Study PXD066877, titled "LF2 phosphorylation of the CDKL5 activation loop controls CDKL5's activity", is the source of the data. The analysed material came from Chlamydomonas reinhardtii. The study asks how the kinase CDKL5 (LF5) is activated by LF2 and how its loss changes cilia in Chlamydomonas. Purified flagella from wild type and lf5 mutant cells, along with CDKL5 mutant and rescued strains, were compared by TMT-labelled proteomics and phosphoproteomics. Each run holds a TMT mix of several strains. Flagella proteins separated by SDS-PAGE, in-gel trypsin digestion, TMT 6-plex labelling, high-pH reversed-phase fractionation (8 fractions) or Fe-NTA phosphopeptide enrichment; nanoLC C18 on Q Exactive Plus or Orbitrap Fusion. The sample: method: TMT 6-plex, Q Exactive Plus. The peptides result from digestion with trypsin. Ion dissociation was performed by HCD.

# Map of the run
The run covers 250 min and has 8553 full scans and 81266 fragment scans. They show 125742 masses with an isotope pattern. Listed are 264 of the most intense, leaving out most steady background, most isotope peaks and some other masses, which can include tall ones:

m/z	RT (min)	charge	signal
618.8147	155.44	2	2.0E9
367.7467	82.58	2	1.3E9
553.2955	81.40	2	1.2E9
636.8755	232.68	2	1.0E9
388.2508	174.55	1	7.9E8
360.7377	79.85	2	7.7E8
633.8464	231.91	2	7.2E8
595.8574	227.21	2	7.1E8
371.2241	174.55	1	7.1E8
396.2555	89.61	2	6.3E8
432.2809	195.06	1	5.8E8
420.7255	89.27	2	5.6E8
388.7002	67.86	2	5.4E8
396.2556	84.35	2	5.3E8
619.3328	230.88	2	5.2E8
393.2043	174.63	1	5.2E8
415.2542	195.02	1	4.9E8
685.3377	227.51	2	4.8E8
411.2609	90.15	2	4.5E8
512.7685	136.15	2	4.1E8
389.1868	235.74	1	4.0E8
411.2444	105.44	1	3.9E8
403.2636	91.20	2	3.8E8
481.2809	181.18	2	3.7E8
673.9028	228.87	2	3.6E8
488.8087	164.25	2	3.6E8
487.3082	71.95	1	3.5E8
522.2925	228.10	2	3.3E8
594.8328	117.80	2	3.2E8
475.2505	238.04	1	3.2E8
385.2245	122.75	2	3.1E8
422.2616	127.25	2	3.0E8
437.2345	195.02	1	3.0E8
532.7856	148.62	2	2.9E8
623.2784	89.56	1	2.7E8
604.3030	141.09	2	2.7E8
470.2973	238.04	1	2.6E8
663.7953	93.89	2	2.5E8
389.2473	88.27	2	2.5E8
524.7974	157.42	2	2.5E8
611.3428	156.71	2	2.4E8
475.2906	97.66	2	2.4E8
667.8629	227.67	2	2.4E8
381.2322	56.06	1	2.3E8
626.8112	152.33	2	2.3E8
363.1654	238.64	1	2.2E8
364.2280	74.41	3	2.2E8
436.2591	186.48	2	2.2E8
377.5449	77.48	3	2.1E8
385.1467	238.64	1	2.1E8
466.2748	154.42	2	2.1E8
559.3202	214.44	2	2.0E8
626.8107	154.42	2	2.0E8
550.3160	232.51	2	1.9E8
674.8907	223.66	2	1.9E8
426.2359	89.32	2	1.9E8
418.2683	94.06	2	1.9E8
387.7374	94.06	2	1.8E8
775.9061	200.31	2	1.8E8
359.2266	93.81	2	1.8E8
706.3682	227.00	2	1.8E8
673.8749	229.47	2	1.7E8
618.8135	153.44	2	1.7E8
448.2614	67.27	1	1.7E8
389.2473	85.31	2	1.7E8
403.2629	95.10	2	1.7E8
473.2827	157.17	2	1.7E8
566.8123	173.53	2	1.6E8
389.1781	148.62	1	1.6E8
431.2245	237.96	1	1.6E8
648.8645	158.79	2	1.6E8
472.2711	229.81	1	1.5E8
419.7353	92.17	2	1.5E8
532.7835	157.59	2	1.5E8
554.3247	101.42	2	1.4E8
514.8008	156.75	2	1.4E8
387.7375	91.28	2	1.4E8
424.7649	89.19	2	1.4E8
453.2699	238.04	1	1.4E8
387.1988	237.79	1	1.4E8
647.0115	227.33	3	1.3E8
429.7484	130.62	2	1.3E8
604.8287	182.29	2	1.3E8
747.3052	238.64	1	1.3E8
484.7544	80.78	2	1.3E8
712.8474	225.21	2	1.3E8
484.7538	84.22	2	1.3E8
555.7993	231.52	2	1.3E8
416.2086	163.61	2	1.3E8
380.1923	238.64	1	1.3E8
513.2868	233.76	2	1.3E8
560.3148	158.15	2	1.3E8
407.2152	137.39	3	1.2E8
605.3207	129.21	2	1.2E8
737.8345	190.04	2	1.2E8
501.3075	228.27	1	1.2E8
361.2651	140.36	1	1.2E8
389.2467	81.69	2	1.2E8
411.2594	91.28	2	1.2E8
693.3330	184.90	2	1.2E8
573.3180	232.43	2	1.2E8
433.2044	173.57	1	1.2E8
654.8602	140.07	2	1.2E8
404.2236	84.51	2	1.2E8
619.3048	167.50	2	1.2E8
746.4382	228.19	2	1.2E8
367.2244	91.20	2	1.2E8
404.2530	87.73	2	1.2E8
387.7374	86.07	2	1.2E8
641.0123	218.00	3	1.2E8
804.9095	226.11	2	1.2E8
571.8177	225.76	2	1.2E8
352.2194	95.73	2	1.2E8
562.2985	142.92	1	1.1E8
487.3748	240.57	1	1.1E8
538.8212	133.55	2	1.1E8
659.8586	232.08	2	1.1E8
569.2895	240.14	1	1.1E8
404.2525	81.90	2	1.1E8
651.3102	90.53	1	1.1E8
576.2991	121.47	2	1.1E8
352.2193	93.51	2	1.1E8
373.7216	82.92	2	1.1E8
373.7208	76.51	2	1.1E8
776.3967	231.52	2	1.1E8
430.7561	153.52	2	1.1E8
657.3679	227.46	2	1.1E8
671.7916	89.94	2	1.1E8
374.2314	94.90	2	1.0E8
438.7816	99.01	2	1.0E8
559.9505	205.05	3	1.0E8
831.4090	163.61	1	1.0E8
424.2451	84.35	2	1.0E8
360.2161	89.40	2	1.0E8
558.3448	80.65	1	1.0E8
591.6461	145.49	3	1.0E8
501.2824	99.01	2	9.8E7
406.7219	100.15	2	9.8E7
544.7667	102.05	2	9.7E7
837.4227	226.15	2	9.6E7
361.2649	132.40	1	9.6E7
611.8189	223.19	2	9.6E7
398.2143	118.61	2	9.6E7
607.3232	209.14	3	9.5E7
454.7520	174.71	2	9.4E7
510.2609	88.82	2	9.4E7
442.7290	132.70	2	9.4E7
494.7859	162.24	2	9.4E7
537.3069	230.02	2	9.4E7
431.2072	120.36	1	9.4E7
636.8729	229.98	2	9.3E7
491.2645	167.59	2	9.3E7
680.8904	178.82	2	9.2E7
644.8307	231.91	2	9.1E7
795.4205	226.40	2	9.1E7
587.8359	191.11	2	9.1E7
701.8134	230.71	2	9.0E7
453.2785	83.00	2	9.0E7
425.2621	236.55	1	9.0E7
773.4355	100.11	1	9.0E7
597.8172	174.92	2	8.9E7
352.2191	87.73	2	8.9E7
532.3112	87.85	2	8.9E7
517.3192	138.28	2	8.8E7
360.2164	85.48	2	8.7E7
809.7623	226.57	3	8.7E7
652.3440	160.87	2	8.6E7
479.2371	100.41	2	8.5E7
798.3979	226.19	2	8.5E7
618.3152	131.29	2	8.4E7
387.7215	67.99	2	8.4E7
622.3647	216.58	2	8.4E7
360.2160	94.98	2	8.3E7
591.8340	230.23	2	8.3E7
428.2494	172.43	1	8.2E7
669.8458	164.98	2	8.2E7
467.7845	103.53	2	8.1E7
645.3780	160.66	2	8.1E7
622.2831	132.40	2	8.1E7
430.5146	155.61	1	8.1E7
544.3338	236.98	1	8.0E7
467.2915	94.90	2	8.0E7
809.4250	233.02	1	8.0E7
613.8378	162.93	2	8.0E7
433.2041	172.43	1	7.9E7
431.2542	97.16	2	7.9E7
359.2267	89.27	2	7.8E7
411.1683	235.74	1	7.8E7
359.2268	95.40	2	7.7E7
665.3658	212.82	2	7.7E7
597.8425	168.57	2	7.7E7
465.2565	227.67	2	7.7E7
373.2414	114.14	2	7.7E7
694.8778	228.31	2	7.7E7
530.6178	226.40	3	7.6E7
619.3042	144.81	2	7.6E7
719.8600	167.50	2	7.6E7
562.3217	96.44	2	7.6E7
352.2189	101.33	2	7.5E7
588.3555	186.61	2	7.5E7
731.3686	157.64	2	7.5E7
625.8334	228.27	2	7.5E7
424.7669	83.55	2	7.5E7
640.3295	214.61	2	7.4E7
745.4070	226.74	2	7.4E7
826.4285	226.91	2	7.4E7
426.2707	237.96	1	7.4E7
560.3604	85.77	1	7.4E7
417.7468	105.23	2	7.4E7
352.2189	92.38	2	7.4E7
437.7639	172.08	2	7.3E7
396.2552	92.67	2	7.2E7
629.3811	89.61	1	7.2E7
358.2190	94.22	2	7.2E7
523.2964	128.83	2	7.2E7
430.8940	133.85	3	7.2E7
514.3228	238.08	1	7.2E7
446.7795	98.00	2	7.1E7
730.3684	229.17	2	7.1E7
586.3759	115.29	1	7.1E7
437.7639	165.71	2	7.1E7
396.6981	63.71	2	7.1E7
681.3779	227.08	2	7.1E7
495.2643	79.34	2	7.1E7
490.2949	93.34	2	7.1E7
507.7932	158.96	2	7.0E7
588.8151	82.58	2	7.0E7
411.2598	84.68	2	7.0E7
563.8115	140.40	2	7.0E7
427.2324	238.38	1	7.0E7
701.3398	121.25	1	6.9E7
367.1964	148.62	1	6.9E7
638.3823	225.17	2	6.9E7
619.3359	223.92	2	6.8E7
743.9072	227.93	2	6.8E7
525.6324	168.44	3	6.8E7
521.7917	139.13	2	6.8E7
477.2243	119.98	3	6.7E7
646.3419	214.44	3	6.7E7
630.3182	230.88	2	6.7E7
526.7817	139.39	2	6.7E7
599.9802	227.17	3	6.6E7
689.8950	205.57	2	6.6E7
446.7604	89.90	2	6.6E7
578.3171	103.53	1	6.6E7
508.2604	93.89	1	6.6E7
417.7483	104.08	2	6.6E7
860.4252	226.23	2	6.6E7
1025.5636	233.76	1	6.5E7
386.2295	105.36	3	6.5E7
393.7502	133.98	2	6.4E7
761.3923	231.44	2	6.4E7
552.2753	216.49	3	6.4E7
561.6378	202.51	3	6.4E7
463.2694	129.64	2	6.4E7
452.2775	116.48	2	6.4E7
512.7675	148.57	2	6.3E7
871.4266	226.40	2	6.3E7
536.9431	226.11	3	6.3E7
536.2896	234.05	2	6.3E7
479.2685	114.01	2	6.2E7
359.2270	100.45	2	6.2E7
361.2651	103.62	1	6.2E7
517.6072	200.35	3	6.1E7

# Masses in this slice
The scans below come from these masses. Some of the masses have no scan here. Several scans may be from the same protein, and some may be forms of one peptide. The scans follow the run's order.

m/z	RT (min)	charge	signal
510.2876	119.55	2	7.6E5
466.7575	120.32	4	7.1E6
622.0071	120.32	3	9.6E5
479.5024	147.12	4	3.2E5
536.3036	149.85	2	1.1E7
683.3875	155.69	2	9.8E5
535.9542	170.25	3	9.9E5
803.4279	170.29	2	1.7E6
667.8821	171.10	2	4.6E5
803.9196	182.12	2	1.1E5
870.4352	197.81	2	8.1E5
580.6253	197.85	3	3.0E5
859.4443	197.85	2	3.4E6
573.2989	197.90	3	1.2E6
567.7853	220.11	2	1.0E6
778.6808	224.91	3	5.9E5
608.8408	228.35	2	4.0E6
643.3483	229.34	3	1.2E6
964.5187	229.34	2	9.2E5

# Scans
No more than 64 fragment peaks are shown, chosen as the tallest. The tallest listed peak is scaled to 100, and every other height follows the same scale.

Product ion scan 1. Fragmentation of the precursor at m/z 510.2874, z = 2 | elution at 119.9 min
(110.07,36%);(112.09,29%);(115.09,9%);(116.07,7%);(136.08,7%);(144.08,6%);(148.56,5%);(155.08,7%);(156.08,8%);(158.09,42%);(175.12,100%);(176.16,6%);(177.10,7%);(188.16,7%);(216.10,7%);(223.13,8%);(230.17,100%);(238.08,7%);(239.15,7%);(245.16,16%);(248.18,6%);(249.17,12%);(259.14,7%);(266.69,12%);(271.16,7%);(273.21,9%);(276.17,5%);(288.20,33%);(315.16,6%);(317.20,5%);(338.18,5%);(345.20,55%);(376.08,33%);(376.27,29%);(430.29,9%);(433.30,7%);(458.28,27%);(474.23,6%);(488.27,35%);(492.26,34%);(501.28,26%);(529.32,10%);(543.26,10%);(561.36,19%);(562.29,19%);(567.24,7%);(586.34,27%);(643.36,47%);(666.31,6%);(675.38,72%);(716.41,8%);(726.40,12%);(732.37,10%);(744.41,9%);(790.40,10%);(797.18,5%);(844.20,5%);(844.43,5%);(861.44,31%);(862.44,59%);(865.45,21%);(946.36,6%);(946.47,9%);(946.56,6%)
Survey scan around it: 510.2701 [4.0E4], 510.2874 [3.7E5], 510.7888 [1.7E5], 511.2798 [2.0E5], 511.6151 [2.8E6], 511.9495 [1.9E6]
Marked peaks: 175.12 = y1; 276.17 = y2; 562.29 = y6; 675.38 = y7; 345.20 = b1; 458.28 = b2; 529.32 = b3; 586.34 = b4; 643.36 = b5; 744.41 = b6; 158.09 = y1-NH3; 259.14 = y2-NH3; 474.23 = y5-NH3; 726.40 = b6-H2O; 317.20 = a1; 430.29 = a2; 716.41 = a6; 501.28 = precursor-H2O++; 216.10 = GGT internal; 112.09 = immonium R-NH3; 230.17 = tag ion
Sequence: [TMT6plex]-DLAGGTTR - 0.99

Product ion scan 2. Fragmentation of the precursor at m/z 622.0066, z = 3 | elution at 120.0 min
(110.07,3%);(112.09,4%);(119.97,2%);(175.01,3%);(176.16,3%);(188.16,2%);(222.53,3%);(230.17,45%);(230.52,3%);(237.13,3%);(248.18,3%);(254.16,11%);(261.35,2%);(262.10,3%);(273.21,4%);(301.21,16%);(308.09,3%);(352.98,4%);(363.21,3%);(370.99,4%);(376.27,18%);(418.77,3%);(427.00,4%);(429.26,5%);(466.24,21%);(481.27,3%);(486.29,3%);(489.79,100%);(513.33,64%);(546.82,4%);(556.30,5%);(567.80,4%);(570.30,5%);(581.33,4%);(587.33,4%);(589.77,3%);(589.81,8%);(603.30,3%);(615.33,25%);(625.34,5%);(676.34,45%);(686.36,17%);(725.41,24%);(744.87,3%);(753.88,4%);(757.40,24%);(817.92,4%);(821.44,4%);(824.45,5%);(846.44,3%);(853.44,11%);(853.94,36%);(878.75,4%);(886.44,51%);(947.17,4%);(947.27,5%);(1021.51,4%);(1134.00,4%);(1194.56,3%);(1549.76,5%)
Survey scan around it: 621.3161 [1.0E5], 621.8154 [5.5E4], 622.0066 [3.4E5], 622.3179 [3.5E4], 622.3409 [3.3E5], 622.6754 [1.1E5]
Marked peaks: 376.27 = y1; 513.33 = y2; 725.41 = y4; 363.21 = y4++; 489.79 = y6++; 625.34 = y9++; 301.21 = b1; 429.26 = b2; 486.29 = b3; 615.33 = b4; 686.36 = b5; 757.40 = b6; 886.44 = b7; 570.30 = b9++; 676.34 = b11++; 744.87 = b12++; 481.27 = y6-NH3++; 273.21 = a1; 587.33 = a4; 254.16 = PR internal; 466.24 = PRPD internal; 603.30 = PRPDH internal; 110.07 = immonium H; 112.09 = immonium R-NH3; 230.17 = tag ion
Sequence: [TMT6plex]-AQGEAAEPRPDHK[TMT6plex] - 0.99

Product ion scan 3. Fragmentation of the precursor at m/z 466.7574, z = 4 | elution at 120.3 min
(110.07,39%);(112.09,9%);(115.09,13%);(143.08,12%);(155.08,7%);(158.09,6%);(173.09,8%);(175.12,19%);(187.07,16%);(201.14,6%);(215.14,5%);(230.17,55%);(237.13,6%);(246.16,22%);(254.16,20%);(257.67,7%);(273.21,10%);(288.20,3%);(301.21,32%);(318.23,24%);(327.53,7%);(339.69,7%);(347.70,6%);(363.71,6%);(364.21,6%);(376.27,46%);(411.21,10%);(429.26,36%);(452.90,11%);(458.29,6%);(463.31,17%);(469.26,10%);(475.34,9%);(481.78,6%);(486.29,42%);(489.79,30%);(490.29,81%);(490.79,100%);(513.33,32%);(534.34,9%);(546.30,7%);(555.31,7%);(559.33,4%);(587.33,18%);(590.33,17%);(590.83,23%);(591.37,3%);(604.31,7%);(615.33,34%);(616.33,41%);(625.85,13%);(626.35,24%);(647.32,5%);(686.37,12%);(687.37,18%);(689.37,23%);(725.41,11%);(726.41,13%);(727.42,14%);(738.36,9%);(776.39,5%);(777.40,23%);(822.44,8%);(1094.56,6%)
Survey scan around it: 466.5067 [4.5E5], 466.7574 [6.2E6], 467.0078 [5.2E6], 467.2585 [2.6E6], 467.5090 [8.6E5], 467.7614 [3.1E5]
The same neutral mass as scan 2, in a different charge state and at about the same time. Recurring here: that scan's b2, b3, b4, b5, y1, y2, y4 and y6++.
Marked peaks: 376.27 = y1; 513.33 = y2; 725.41 = y4; 489.79 = y6++; 301.21 = b1; 429.26 = b2; 486.29 = b3; 615.33 = b4; 686.37 = b5; 469.26 = b3-NH3; 273.21 = a1; 458.29 = a3; 587.33 = a4; 110.07 = immonium H; 112.09 = immonium R-NH3; 230.17 = tag ion
Sequence: [TMT6plex]-AQGEAAEPRPDHK[TMT6plex] - 0.99

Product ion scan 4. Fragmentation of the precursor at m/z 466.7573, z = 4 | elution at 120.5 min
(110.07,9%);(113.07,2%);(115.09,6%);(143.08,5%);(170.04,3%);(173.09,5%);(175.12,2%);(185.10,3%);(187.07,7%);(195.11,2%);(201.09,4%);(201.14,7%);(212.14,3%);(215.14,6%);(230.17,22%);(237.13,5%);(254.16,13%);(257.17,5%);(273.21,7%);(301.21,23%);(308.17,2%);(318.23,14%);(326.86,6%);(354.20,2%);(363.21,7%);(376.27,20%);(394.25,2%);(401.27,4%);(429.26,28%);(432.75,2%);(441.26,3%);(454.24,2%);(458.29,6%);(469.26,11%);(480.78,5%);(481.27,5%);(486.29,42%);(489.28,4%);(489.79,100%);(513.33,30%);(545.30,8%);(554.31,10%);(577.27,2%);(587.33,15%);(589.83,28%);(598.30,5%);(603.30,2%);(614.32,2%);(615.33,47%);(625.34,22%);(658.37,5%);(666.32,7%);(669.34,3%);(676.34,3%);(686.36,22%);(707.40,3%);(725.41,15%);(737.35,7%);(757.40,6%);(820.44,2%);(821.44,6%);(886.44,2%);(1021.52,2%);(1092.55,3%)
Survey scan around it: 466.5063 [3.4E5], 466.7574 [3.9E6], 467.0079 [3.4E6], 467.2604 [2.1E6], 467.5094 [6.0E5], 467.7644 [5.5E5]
The same precursor as scan 3 and at about the same time. Recurring here: scan 3's b2, b3, b4, b5, y1, y2, y4 and y6++.
Marked peaks: 376.27 = y1; 513.33 = y2; 257.17 = y2++; 725.41 = y4; 363.21 = y4++; 441.26 = y5++; 489.79 = y6++; 326.86 = y6+++; 554.31 = y7++; 589.83 = y8++; 625.34 = y9++; 301.21 = b1; 429.26 = b2; 486.29 = b3; 615.33 = b4; 686.36 = b5; 757.40 = b6; 886.44 = b7; 676.34 = b11++; 707.40 = y4-H2O; 354.20 = y4-H2O++; 432.75 = y5-NH3++; 480.78 = y6-H2O++; 481.27 = y6-NH3++; 545.30 = y7-H2O++; 469.26 = b3-NH3; 598.30 = b4-NH3; 669.34 = b5-NH3; 273.21 = a1; 401.27 = a2; 458.29 = a3; 587.33 = a4; 658.37 = a5; 115.09 = AA-CO internal; 143.08 = AA internal; 173.09 = EA-CO internal; 187.07 = GE internal; 201.09 = EA internal; 254.16 = PR internal; 454.24 = AEPR internal; 603.30 = PRPDH internal; 110.07 = immonium H; 230.17 = tag ion
Sequence: [TMT6plex]-AQGEAAEPRPDHK[TMT6plex] - 0.99

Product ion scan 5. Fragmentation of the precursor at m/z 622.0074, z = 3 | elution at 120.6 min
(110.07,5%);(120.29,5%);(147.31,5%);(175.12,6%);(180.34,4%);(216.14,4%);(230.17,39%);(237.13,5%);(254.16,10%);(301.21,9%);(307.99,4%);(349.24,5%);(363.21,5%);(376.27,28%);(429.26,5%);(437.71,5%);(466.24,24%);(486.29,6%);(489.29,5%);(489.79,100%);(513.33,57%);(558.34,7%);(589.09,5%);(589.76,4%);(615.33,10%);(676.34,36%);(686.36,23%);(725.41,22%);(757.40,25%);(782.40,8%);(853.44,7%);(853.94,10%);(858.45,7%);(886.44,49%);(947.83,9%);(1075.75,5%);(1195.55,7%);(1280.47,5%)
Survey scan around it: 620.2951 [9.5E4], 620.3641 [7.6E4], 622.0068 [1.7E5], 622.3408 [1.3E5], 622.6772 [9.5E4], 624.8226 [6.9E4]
The same neutral mass as scan 3, at another charge and at about the same time. Shared peaks include that scan's b2, b3, b4, b5, y1, y2, y4 and y6++.
Marked peaks: 376.27 = y1; 513.33 = y2; 725.41 = y4; 363.21 = y4++; 489.79 = y6++; 782.40 = y12++; 301.21 = b1; 429.26 = b2; 486.29 = b3; 615.33 = b4; 686.36 = b5; 757.40 = b6; 886.44 = b7; 676.34 = b11++; 858.45 = a7; 254.16 = PR internal; 466.24 = PRPD internal; 110.07 = immonium H; 230.17 = tag ion
Sequence: [TMT6plex]-AQGEAAEPRPDHK[TMT6plex] - 0.99

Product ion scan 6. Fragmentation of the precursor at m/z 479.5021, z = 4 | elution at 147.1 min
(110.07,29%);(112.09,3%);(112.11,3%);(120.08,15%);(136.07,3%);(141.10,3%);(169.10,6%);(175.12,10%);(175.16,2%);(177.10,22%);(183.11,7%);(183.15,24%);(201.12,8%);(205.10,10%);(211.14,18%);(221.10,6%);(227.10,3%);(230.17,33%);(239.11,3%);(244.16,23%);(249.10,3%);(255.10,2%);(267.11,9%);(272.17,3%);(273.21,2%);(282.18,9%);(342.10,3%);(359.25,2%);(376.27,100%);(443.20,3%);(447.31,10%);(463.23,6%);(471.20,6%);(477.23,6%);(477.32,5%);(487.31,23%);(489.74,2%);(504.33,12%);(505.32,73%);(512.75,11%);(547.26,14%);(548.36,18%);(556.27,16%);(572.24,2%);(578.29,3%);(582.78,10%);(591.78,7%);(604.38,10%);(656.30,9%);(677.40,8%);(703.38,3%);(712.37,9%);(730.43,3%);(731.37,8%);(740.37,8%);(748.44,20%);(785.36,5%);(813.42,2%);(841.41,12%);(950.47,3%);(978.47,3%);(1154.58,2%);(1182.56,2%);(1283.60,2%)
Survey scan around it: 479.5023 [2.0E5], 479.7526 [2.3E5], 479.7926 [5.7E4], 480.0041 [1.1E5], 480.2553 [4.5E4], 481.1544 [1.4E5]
Marked peaks: 376.27 = y1; 505.32 = y2; 604.38 = y3; 205.10 = b2; 471.20 = b4; 572.24 = b5; 785.36 = b7; 477.23 = b9++; 512.75 = b10++; 556.27 = b11++; 1182.56 = b12; 591.78 = b12++; 656.30 = b13++; 359.25 = y1-NH3; 487.31 = y2-H2O; 244.16 = y2-H2O++; 547.26 = b11-H2O++; 582.78 = b12-H2O++; 177.10 = a2; 443.20 = a4; 141.10 = PA-CO internal; 169.10 = PA internal; 221.10 = HT-H2O internal; 239.11 = HT internal; 249.10 = EH-H2O internal; 267.11 = EH internal; 110.07 = immonium H; 112.09 = immonium R-NH3; 120.08 = immonium F; 230.17 = tag ion
Sequence: GFEHTGRPAASAEVEK[TMT6plex] - 0.99

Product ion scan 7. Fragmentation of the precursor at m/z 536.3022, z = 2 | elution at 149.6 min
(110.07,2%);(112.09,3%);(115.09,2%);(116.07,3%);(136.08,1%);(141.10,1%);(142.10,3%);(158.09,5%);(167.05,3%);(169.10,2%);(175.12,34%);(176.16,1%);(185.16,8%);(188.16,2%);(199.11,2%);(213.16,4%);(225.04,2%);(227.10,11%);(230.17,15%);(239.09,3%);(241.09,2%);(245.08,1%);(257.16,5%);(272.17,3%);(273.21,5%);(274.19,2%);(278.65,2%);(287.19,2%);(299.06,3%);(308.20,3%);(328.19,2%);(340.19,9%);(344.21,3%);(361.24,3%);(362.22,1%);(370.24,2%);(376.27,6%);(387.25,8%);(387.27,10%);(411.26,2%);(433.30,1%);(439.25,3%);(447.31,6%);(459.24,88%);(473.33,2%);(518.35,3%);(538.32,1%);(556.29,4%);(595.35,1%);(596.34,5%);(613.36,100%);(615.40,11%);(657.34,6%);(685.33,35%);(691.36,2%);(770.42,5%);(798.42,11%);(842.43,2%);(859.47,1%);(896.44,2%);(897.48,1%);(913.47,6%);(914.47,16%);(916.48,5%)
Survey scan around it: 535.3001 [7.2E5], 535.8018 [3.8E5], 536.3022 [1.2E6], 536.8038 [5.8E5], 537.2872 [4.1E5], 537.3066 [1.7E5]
Marked peaks: 175.12 = y1; 274.19 = y2; 387.27 = y3; 613.36 = y5; 287.19 = b1; 344.21 = b2; 459.24 = b3; 556.29 = b4; 685.33 = b5; 798.42 = b6; 897.48 = b7; 158.09 = y1-NH3; 257.16 = y2-NH3; 370.24 = y3-NH3; 595.35 = y5-H2O; 596.34 = y5-NH3; 657.34 = a5; 770.42 = a6; 185.16 = IV-CO internal; 199.11 = PE-CO internal; 213.16 = IV internal; 227.10 = PE internal; 340.19 = PEI internal; 439.25 = PEIV internal; 112.09 = immonium R-NH3; 230.17 = tag ion
Sequence: [TMT6plex]-GGDPEIVR - 0.99

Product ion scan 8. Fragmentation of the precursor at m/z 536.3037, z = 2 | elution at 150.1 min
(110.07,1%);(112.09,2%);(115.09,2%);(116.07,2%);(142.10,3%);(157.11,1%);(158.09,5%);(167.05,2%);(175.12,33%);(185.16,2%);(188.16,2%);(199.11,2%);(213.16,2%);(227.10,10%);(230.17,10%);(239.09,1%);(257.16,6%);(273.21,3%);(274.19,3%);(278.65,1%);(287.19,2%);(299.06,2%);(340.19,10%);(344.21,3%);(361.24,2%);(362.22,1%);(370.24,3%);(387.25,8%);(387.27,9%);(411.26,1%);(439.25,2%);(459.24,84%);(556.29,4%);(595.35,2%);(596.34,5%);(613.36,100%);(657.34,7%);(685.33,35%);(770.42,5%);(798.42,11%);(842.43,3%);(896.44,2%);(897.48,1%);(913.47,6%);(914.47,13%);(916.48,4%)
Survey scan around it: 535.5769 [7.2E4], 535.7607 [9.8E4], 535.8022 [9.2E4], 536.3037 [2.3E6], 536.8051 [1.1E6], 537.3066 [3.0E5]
The same precursor as scan 7. Recurring here: scan 7's b4, b5, b6, b7, y1, y2, y3 and y5.
Marked peaks: 175.12 = y1; 274.19 = y2; 387.27 = y3; 613.36 = y5; 287.19 = b1; 344.21 = b2; 459.24 = b3; 556.29 = b4; 685.33 = b5; 798.42 = b6; 897.48 = b7; 157.11 = y1-H2O; 158.09 = y1-NH3; 257.16 = y2-NH3; 370.24 = y3-NH3; 595.35 = y5-H2O; 596.34 = y5-NH3; 657.34 = a5; 770.42 = a6; 185.16 = IV-CO internal; 199.11 = PE-CO internal; 213.16 = IV internal; 227.10 = PE internal; 340.19 = PEI internal; 439.25 = PEIV internal; 112.09 = immonium R-NH3; 230.17 = tag ion
Sequence: [TMT6plex]-GGDPEIVR - 0.99

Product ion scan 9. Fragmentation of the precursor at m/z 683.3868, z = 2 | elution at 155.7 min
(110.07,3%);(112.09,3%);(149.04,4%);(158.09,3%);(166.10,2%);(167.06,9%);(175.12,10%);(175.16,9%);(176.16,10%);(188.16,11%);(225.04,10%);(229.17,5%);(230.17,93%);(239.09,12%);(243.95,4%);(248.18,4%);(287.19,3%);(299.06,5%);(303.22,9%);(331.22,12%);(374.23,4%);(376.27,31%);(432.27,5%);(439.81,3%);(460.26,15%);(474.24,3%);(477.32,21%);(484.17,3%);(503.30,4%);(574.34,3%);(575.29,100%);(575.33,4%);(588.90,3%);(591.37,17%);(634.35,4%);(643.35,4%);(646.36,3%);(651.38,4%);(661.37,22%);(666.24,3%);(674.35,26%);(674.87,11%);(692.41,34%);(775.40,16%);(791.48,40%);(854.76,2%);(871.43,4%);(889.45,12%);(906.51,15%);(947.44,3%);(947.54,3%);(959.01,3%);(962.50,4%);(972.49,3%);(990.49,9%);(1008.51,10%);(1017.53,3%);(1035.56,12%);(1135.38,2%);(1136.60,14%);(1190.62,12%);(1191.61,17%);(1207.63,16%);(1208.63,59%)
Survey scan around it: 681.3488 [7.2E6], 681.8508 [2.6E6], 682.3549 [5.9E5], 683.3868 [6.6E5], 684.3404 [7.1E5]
Marked peaks: 376.27 = y1; 477.32 = y2; 591.37 = y3; 692.41 = y4; 791.48 = y5; 906.51 = y6; 1035.56 = y7; 331.22 = b1; 460.26 = b2; 575.29 = b3; 674.35 = b4; 775.40 = b5; 889.45 = b6; 990.49 = b7; 574.34 = y3-NH3; 1017.53 = y7-H2O; 871.43 = b6-H2O; 303.22 = a1; 432.27 = a2; 646.36 = a4; 674.87 = precursor-NH3++; 230.17 = tag ion
Sequence: [TMT6plex]-TEDVTNTK[TMT6plex] - 0.99

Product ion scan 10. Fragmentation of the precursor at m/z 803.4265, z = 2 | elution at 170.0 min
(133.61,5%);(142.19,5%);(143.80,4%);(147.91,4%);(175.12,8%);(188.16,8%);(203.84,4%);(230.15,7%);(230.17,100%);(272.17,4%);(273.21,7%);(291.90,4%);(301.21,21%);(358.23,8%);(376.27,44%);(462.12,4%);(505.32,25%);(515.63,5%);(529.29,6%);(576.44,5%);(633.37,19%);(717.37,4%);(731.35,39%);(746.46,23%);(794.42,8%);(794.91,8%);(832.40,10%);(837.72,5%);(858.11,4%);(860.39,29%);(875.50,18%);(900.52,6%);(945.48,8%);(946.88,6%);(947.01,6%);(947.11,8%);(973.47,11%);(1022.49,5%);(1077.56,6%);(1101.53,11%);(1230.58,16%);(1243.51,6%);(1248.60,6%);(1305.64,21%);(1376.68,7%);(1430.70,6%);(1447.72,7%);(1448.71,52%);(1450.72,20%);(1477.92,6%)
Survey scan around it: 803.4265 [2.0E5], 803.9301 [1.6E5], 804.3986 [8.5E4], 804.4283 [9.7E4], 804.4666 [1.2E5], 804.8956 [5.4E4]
Marked peaks: 376.27 = y1; 505.32 = y2; 633.37 = y3; 746.46 = y4; 875.50 = y5; 1077.56 = y7; 1305.64 = y10; 301.21 = b1; 358.23 = b2; 529.29 = b4; 731.35 = b6; 860.39 = b7; 973.47 = b8; 1101.53 = b9; 1230.58 = b10; 273.21 = a1; 832.40 = a7; 945.48 = a8; 794.42 = precursor-H2O++; 794.91 = precursor-NH3++; 230.17 = tag ion
Sequence: [TMT6plex]-AGGNSDELQEK[TMT6plex] - 0.99

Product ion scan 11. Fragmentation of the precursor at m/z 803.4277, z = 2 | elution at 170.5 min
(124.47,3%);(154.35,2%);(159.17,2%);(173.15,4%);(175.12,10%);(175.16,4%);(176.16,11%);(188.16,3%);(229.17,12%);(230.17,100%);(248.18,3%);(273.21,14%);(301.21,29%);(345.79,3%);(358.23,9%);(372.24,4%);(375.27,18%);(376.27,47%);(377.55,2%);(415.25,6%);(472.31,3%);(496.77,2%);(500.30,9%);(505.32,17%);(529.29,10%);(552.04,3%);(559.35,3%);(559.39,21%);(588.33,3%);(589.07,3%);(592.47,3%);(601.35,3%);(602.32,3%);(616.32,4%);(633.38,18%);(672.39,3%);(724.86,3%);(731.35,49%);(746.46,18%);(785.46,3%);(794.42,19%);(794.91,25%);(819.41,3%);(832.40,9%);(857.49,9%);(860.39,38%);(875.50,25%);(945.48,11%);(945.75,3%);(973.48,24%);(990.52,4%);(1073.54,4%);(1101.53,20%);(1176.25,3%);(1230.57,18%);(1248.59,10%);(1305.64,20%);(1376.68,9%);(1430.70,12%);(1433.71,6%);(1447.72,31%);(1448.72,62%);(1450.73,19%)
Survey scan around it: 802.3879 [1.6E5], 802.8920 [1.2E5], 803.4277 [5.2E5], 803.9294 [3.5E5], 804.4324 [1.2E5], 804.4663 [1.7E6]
The same precursor as scan 10. The peaks in common include scan 10's b9, b10, y1, y2, y3, y4, y5 and y10.
Marked peaks: 376.27 = y1; 505.32 = y2; 633.38 = y3; 746.46 = y4; 875.50 = y5; 990.52 = y6; 1305.64 = y10; 301.21 = b1; 358.23 = b2; 415.25 = b3; 529.29 = b4; 616.32 = b5; 731.35 = b6; 860.39 = b7; 973.48 = b8; 1101.53 = b9; 1230.57 = b10; 857.49 = y5-H2O; 273.21 = a1; 588.33 = a5; 832.40 = a7; 945.48 = a8; 1073.54 = a9; 794.42 = precursor-H2O++; 794.91 = precursor-NH3++; 230.17 = tag ion
Sequence: [TMT6plex]-AGGNSDELQEK[TMT6plex] - 0.99

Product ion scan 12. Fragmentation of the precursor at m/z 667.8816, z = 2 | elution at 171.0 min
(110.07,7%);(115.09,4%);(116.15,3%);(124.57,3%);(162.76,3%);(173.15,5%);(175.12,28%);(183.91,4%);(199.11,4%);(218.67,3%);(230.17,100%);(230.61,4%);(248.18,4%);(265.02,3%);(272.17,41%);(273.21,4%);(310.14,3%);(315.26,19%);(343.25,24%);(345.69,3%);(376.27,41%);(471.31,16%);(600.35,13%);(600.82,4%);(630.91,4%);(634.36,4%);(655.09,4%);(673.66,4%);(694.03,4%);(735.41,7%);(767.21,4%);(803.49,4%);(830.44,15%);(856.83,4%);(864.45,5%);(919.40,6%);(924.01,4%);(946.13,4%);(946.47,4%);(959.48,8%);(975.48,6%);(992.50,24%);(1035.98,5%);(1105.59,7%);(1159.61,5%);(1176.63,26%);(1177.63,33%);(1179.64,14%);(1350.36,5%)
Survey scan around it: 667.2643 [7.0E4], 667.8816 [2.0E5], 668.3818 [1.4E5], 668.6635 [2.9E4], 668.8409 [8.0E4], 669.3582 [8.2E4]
Marked peaks: 376.27 = y1; 634.36 = y3; 735.41 = y4; 864.45 = y5; 992.50 = y6; 343.25 = b1; 471.31 = b2; 600.35 = b3; 830.44 = b5; 959.48 = b6; 975.48 = y6-NH3; 315.26 = a1; 230.17 = tag ion
Sequence: [TMT6plex]-IQETEEK[TMT6plex] - 0.99

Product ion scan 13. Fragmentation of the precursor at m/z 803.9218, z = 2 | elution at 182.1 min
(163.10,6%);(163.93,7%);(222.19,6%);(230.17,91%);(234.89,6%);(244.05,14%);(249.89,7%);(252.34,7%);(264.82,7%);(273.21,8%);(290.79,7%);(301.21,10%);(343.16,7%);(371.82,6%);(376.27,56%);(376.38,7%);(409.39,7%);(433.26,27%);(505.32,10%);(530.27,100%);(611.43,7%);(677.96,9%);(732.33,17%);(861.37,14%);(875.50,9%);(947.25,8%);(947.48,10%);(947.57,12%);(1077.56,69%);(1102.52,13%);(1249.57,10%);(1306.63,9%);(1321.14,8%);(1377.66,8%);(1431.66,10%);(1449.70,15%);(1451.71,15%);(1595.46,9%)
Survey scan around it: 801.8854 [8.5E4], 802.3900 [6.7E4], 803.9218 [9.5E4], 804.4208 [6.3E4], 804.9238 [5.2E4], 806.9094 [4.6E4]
Against scan 11, this peptide measures about 0.99 Da heavier. Shared peaks include scan 11's b1, y1, y2 and y5. Shifted by that mass: scan 11's b4 to 530.27, b6 to 732.33, b7 to 861.37, b9 to 1102.52, y10 to 1306.63.
Marked peaks: 376.27 = y1; 505.32 = y2; 875.50 = y5; 1077.56 = y7; 1306.63 = y10; 301.21 = b1; 530.27 = b4; 732.33 = b6; 861.37 = b7; 1102.52 = b9; 273.21 = a1; 230.17 = tag ion
Sequence: [TMT6plex]-AGGN[Deamidated]SDELQEK[TMT6plex] - 0.99

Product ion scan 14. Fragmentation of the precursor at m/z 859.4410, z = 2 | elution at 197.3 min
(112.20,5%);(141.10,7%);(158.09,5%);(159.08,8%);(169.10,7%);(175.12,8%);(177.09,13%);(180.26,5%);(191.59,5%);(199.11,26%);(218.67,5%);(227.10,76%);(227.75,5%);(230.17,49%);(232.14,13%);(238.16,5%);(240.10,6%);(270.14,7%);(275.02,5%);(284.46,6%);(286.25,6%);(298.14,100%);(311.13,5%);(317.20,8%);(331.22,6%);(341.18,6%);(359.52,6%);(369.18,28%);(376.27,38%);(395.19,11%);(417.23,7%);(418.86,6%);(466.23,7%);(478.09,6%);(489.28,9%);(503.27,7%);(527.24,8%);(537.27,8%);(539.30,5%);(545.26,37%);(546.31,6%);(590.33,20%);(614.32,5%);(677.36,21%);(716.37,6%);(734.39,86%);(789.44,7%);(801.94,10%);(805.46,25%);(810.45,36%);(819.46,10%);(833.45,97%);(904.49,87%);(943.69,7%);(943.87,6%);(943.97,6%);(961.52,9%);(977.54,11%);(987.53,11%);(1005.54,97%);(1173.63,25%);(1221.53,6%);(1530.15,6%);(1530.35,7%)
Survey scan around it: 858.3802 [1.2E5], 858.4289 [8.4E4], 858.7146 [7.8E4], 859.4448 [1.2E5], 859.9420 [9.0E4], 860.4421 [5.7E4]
Marked peaks: 177.09 = y2; 545.26 = y6; 317.20 = b1; 489.28 = b3; 590.33 = b4; 677.36 = b5; 734.39 = b6; 833.45 = b7; 904.49 = b8; 1005.54 = b9; 1173.63 = b11; 159.08 = y2-H2O; 527.24 = y6-H2O; 716.37 = b6-H2O; 987.53 = b9-H2O; 805.46 = a7; 977.54 = a9; 141.10 = PA-CO internal; 169.10 = PA internal; 199.11 = TP internal; 227.10 = PE internal; 270.14 = ATP internal; 298.14 = APE internal; 341.18 = ATPA internal; 369.18 = APEA internal; 395.19 = PAPE internal; 466.23 = PAPEA internal; 537.27 = PAPEAA internal; 230.17 = tag ion
Sequence: [TMT6plex]-STATSGVATPAPEAASA - 0.99

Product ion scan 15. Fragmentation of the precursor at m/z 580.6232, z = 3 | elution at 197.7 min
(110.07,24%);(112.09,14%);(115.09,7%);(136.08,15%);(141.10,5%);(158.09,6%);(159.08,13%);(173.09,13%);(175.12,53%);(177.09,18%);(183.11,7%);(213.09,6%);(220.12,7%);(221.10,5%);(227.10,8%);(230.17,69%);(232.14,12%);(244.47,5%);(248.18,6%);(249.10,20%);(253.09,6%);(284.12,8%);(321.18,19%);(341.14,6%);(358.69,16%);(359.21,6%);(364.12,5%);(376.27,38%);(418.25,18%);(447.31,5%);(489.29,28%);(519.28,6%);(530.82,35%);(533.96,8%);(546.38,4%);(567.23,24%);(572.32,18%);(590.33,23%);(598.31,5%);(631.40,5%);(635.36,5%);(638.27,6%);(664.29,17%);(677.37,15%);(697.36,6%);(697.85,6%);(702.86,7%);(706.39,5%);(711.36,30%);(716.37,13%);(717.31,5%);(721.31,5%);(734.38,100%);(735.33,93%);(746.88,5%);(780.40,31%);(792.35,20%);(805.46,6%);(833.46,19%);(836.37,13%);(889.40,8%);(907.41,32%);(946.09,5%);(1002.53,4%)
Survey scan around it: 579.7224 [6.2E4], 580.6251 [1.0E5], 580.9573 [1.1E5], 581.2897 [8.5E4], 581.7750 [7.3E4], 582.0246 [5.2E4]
Compared with scan 14, this peptide measures about 21.98 Da heavier. The peaks in common include scan 14's b3, b4, b5, b6, b7 and y2. Shifted by that mass: that scan's y6 to 567.23.
Marked peaks: 177.09 = y2; 567.23 = y6; 638.27 = y7; 735.33 = y8; 836.37 = y9; 907.41 = y10; 418.25 = b2; 489.29 = b3; 590.33 = b4; 677.37 = b5; 734.38 = b6; 833.46 = b7; 159.08 = y2-H2O; 717.31 = y8-H2O; 889.40 = y10-H2O; 572.32 = b4-H2O; 716.37 = b6-H2O; 706.39 = a6; 805.46 = a7; 173.09 = TA internal; 230.17 = tag ion
Sequence: [TMT6plex]-STATSGVATPAPEAASA plus a sodium ion in place of a proton (+21.982 Da), site not determined - 0.90

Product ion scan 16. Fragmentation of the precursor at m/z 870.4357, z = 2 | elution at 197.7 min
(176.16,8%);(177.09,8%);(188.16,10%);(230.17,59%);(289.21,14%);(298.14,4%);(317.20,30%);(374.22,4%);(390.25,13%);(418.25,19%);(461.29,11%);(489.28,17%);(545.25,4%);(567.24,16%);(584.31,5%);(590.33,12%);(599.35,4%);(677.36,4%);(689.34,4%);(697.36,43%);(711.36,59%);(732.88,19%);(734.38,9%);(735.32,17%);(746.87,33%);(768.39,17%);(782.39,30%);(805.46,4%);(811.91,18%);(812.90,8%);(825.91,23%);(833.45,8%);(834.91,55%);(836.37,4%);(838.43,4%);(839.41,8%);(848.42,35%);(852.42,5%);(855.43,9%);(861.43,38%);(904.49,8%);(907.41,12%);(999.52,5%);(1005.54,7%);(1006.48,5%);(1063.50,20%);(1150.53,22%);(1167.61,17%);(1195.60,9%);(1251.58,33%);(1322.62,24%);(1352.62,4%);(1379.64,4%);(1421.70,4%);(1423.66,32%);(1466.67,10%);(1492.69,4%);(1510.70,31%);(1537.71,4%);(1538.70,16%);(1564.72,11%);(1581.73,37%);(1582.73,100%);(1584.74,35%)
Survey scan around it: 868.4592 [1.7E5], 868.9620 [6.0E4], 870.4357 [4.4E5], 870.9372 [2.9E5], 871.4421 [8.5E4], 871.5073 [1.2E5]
Same neutral mass as scan 15, in a different charge state and at about the same time. The peaks in common include that scan's b5, b6, b7, y2, y6, y8, y9 and y10.
Marked peaks: 177.09 = y2; 567.24 = y6; 735.32 = y8; 836.37 = y9; 907.41 = y10; 1006.48 = y11; 1063.50 = y12; 1150.53 = y13; 1251.58 = y14; 1322.62 = y15; 1423.66 = y16; 317.20 = b1; 418.25 = b2; 489.28 = b3; 590.33 = b4; 677.36 = b5; 734.38 = b6; 833.45 = b7; 904.49 = b8; 1005.54 = b9; 1421.70 = b13; 289.21 = a1; 390.25 = a2; 461.29 = a3; 805.46 = a7; 861.43 = precursor-H2O++; 230.17 = tag ion
Sequence: [TMT6plex]-STATSGVATPAPEAASA and a sodium ion in place of a proton (+21.982 Da), position not fixed by the fragments - 0.90

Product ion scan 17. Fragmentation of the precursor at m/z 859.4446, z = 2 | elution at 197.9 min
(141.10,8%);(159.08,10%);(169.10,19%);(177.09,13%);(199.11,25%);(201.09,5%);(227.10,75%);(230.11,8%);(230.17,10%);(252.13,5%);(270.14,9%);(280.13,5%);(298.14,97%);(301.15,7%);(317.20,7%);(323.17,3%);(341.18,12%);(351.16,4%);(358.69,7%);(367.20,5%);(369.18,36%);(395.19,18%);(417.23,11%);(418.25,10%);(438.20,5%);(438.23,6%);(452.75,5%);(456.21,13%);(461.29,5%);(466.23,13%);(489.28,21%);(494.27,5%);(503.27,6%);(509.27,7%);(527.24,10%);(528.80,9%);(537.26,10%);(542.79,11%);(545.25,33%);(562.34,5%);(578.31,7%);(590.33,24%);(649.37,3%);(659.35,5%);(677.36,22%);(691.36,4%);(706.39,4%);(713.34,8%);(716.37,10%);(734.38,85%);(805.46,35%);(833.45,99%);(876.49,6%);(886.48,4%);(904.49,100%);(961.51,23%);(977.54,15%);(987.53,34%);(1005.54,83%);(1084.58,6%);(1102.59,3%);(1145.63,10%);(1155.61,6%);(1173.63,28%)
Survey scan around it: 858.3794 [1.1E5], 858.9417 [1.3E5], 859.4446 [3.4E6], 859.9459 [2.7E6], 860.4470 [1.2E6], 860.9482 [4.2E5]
Same precursor as scan 14. Shared peaks include scan 14's b5, b6, b7, b8, b9, b11, y2 and y6.
Marked peaks: 177.09 = y2; 545.25 = y6; 713.34 = y8; 317.20 = b1; 418.25 = b2; 489.28 = b3; 590.33 = b4; 677.36 = b5; 734.38 = b6; 833.45 = b7; 904.49 = b8; 1005.54 = b9; 1102.59 = b10; 1173.63 = b11; 159.08 = y2-H2O; 230.11 = y3-H2O; 301.15 = y4-H2O; 527.24 = y6-H2O; 659.35 = b5-H2O; 716.37 = b6-H2O; 886.48 = b8-H2O; 987.53 = b9-H2O; 1084.58 = b10-H2O; 1155.61 = b11-H2O; 461.29 = a3; 562.34 = a4; 649.37 = a5; 706.39 = a6; 805.46 = a7; 876.49 = a8; 977.54 = a9; 1145.63 = a11; 141.10 = PA-CO internal; 169.10 = PA internal; 199.11 = TP internal; 201.09 = EA internal; 227.10 = PE internal; 252.13 = ATP-H2O internal; 270.14 = ATP internal; 280.13 = APE-H2O internal; 298.14 = APE internal; 341.18 = ATPA internal; 367.20 = TPAP internal; 369.18 = APEA internal; 395.19 = PAPE internal; 456.21 = PEAAS internal; 466.23 = PAPEA internal; 537.26 = PAPEAA internal; 230.17 = tag ion
Sequence: [TMT6plex]-STATSGVATPAPEAASA - 0.99

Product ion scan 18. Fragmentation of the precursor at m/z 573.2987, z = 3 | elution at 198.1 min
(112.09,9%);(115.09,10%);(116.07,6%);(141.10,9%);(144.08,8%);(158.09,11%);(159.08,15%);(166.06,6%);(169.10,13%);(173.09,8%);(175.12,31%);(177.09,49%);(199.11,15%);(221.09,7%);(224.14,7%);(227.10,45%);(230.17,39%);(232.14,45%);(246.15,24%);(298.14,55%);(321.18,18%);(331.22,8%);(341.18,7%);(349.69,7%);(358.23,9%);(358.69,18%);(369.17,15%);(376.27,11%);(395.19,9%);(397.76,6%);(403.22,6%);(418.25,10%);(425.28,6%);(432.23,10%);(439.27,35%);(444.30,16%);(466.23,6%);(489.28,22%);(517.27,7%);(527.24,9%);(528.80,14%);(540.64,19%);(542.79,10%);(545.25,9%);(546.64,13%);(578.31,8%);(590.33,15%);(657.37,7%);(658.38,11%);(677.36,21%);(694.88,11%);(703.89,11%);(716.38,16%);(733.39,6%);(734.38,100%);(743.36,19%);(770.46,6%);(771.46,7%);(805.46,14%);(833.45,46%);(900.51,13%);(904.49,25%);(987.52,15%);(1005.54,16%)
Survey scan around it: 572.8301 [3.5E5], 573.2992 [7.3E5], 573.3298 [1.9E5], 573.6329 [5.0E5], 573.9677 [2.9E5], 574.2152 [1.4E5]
Same neutral mass as scan 17, at another charge and at about the same time. The peaks in common include that scan's b4, b5, b6, b7, b8, b9, y2 and y6.
Marked peaks: 177.09 = y2; 545.25 = y6; 418.25 = b2; 489.28 = b3; 590.33 = b4; 677.36 = b5; 734.38 = b6; 833.45 = b7; 904.49 = b8; 1005.54 = b9; 159.08 = y2-H2O; 527.24 = y6-H2O; 716.38 = b6-H2O; 987.52 = b9-H2O; 805.46 = a7; 298.14 = APE internal; 341.18 = ATPA internal; 369.17 = APEA internal; 395.19 = PAPE internal; 466.23 = PAPEA internal; 230.17 = tag ion
Sequence: [TMT6plex]-STATSGVATPAPEAASA - 0.99

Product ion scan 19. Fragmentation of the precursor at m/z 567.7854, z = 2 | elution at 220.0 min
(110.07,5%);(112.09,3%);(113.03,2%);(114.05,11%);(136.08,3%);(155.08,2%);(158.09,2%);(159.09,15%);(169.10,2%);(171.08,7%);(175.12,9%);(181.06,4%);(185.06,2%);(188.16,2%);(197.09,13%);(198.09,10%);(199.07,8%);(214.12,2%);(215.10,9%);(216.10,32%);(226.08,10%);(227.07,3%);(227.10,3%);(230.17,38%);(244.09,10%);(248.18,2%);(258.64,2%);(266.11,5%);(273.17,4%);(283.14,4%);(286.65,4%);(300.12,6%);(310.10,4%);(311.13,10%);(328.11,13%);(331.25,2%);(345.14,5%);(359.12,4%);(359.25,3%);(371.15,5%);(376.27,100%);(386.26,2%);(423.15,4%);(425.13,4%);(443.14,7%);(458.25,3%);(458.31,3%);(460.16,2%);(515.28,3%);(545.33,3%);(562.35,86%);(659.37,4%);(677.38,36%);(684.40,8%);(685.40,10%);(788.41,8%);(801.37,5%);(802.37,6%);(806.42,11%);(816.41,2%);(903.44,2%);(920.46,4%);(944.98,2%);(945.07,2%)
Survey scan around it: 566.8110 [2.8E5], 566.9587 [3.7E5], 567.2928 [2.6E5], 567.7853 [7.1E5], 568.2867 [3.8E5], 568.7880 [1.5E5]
Marked peaks: 376.27 = y1; 562.35 = y2; 677.38 = y3; 806.42 = y4; 920.46 = y5; 114.05 = b1; 215.10 = b2; 359.25 = y1-NH3; 545.33 = y2-NH3; 659.37 = y3-H2O; 788.41 = y4-H2O; 903.44 = y5-NH3; 197.09 = b2-H2O; 311.13 = b3-H2O; 198.09 = TN-H2O internal; 216.10 = TN internal; 226.08 = NE-H2O internal; 244.09 = NE internal; 345.14 = TNE internal; 359.12 = NED internal; 460.16 = TNED internal; 159.09 = immonium W; 230.17 = tag ion
Sequence: [Acetyl]-ATNEDWK[TMT6plex] - 0.99

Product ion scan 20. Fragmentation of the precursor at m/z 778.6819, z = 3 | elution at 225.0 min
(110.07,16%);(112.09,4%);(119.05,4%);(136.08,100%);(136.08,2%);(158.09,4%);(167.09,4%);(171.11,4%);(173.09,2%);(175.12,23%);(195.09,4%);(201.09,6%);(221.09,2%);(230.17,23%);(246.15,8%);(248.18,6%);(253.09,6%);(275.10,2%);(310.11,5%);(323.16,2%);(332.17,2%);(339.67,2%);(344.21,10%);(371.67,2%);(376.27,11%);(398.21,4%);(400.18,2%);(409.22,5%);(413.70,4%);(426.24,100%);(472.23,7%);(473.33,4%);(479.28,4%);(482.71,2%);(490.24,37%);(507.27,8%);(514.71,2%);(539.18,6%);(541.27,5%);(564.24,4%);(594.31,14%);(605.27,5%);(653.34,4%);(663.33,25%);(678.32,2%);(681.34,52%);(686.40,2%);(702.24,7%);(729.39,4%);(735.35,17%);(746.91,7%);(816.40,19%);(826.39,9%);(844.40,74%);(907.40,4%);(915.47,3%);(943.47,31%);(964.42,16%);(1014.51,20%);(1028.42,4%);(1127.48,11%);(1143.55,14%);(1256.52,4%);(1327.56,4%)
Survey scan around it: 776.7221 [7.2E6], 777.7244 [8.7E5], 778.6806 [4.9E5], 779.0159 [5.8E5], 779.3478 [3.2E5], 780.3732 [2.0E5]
Marked peaks: 175.12 = y1; 246.15 = y2; 490.24 = y4; 605.27 = y5; 371.67 = y6++; 400.18 = y7++; 1028.42 = y10; 514.71 = y10++; 344.21 = b1; 507.27 = b2; 594.31 = b3; 681.34 = b4; 844.40 = b5; 943.47 = b6; 1014.51 = b7; 1143.55 = b8; 158.09 = y1-NH3; 426.24 = y4-CH4SO; 472.23 = y4-H2O; 541.27 = y5-CH4SO; 678.32 = y6-CH4SO; 339.67 = y6-CH4SO++; 735.35 = y7-CH4SO; 907.40 = y9-CH4SO; 964.42 = y10-CH4SO; 482.71 = y10-CH4SO++; 1127.48 = y11-CH4SO; 1256.52 = y12-CH4SO; 1327.56 = y13-CH4SO; 663.33 = b4-H2O; 826.39 = b5-H2O; 479.28 = a2; 653.34 = a4; 816.40 = a5; 915.47 = a6; 167.09 = GH-CO internal; 171.11 = VA internal; 173.09 = AE-CO internal; 195.09 = GH internal; 201.09 = AE internal; 221.09 = YG internal; 253.09 = HD internal; 310.11 = DGH internal; 110.07 = immonium H; 112.09 = immonium R-NH3; 136.08 = immonium Y; 230.17 = tag ion
Sequence: [TMT6plex]-NYSSYVAEYGGDGHDPM[Oxidation]AR - 0.99

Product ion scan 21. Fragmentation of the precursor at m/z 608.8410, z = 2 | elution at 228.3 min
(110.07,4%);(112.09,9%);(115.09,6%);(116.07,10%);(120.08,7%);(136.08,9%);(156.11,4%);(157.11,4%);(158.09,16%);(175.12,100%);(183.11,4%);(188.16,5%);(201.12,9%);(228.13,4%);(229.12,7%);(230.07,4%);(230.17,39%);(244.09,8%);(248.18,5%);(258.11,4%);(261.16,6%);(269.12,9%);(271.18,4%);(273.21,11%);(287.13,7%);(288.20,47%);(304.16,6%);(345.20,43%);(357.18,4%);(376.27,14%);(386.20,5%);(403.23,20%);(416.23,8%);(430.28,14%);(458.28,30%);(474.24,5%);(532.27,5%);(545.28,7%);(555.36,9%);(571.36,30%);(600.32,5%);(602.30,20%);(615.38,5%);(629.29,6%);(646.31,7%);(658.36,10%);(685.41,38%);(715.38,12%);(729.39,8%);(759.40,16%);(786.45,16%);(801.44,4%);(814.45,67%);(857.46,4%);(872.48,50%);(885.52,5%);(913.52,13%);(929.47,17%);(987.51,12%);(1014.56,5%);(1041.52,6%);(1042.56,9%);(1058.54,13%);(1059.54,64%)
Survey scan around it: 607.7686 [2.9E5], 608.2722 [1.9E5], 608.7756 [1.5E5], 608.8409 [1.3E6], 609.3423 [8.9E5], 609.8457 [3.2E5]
Marked peaks: 175.12 = y1; 304.16 = y2; 403.23 = y3; 532.27 = y4; 646.31 = y5; 759.40 = y6; 872.48 = y7; 345.20 = b1; 458.28 = b2; 571.36 = b3; 685.41 = b4; 814.45 = b5; 913.52 = b6; 1042.56 = b7; 157.11 = y1-H2O; 158.09 = y1-NH3; 287.13 = y2-NH3; 386.20 = y3-NH3; 629.29 = y5-NH3; 430.28 = a2; 786.45 = a5; 885.52 = a6; 1014.56 = a7; 600.32 = precursor-NH3++; 201.12 = EV-CO internal; 228.13 = LN internal; 229.12 = EV internal; 244.09 = NE internal; 357.18 = LNE internal; 112.09 = immonium R-NH3; 230.17 = tag ion
Sequence: [TMT6plex]-DILNEVER - 0.99

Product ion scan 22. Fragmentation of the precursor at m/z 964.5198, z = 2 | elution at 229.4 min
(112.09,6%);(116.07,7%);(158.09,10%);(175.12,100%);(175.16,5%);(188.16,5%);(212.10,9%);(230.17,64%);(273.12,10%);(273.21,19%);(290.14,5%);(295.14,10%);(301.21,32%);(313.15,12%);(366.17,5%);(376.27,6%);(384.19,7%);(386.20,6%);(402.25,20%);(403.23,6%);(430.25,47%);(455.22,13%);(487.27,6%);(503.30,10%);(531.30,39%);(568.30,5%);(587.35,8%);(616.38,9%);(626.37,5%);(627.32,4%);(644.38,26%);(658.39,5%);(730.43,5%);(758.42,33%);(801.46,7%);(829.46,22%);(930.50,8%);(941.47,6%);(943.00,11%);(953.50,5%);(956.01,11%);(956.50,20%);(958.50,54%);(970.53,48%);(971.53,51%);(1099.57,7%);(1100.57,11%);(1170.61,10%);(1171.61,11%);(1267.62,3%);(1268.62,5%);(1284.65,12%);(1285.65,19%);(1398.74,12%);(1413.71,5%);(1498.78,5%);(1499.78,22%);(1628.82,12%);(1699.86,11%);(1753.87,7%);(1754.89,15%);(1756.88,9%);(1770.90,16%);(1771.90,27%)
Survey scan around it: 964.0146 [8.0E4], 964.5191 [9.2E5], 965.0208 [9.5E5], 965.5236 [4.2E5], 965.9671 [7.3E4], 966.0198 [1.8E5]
Marked peaks: 175.12 = y1; 290.14 = y2; 403.23 = y3; 587.35 = y5; 658.39 = y6; 970.53 = y9; 1099.57 = y10; 1170.61 = y11; 1284.65 = y12; 1498.78 = y14; 301.21 = b1; 430.25 = b2; 531.30 = b3; 644.38 = b4; 758.42 = b5; 829.46 = b6; 958.50 = b7; 158.09 = y1-NH3; 273.12 = y2-NH3; 386.20 = y3-NH3; 953.50 = y9-NH3; 1267.62 = y12-NH3; 626.37 = b4-H2O; 941.47 = b7-NH3; 273.21 = a1; 402.25 = a2; 503.30 = a3; 616.38 = a4; 730.43 = a5; 801.46 = a6; 930.50 = a7; 212.10 = PN internal; 295.14 = PNT-H2O internal; 313.15 = PNT internal; 384.19 = PNTA internal; 455.22 = PNTAA internal; 568.30 = PNTAAI internal; 112.09 = immonium R-NH3; 230.17 = tag ion; 971.53 = y9 isotope; 1171.61 = y11 isotope
Sequence: [TMT6plex]-AETLNAEPNTAAILDR - 0.99

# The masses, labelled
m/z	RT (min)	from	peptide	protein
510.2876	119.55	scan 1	[TMT6plex]-DLAGGTTR	Flagellar associated protein (A0A2K3DZI2)
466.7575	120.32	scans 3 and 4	[TMT6plex]-AQGEAAEPRPDHK[TMT6plex]	Flagellar associated protein (A0A2K3DZI2)
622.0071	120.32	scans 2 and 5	[TMT6plex]-AQGEAAEPRPDHK[TMT6plex]	Flagellar associated protein (A0A2K3DZI2)
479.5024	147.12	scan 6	GFEHTGRPAASAEVEK[TMT6plex]	Flagellar associated protein (A0A2K3DZI2)
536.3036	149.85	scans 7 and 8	[TMT6plex]-GGDPEIVR	serine--tRNA ligase (A8IRT6)
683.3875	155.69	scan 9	[TMT6plex]-TEDVTNTK[TMT6plex]	RNA helicase (A8IT25)
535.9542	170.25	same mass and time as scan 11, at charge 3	[TMT6plex]-AGGNSDELQEK[TMT6plex]	serine--tRNA ligase (A8IRT6)
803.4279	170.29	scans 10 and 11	[TMT6plex]-AGGNSDELQEK[TMT6plex]	serine--tRNA ligase (A8IRT6)
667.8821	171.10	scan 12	[TMT6plex]-IQETEEK[TMT6plex]	serine--tRNA ligase (A8IRT6)
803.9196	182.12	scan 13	[TMT6plex]-AGGN[Deamidated]SDELQEK[TMT6plex]	serine--tRNA ligase (A8IRT6)
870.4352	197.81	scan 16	[TMT6plex]-STATSGVATPAPEAASA with a sodium ion in place of a proton (+21.982 Da) (unlocalised)	serine--tRNA ligase (A8IRT6)
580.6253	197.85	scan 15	[TMT6plex]-STATSGVATPAPEAASA with a sodium ion in place of a proton (+21.982 Da) (unlocalised)	serine--tRNA ligase (A8IRT6)
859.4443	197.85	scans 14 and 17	[TMT6plex]-STATSGVATPAPEAASA	serine--tRNA ligase (A8IRT6)
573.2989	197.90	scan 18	[TMT6plex]-STATSGVATPAPEAASA	serine--tRNA ligase (A8IRT6)
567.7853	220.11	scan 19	[Acetyl]-ATNEDWK[TMT6plex]	RNA helicase (A8IT25)
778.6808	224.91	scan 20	[TMT6plex]-NYSSYVAEYGGDGHDPM[Oxidation]AR	Flagellar associated protein (A0A2K3DZI2)
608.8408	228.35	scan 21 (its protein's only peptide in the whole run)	[TMT6plex]-DILNEVER	T-complex protein 1 subunit gamma (A8II42) (rests on one peptide)
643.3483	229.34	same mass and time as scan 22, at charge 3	[TMT6plex]-AETLNAEPNTAAILDR	Flagellar associated protein (A0A2K3DZI2)
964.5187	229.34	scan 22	[TMT6plex]-AETLNAEPNTAAILDR	Flagellar associated protein (A0A2K3DZI2)

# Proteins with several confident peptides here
- Scans 1, 2, 3, 4, 5, 6, 20 and 22: 5 peptides of Flagellar associated protein (CHLRE_03g199500v5, A0A2K3DZI2). These scans cover residues 42-57, 113-128, 273-291, 307-314 and 338-350 of its 483 residues.
- Scans 7, 8, 10, 11, 12, 13, 14, 15, 16, 17 and 18: 4 peptides of serine--tRNA ligase (CHLRE_03g189400v5, A8IRT6). These scans cover residues 12-19, 69-79, 87-93 and 456-472 of its 472 residues.
- Scans 9 and 19: 2 peptides of RNA helicase (CHLRE_04g223850v5, A8IT25). These scans cover residues 2-8 and 22-29 of its 405 residues.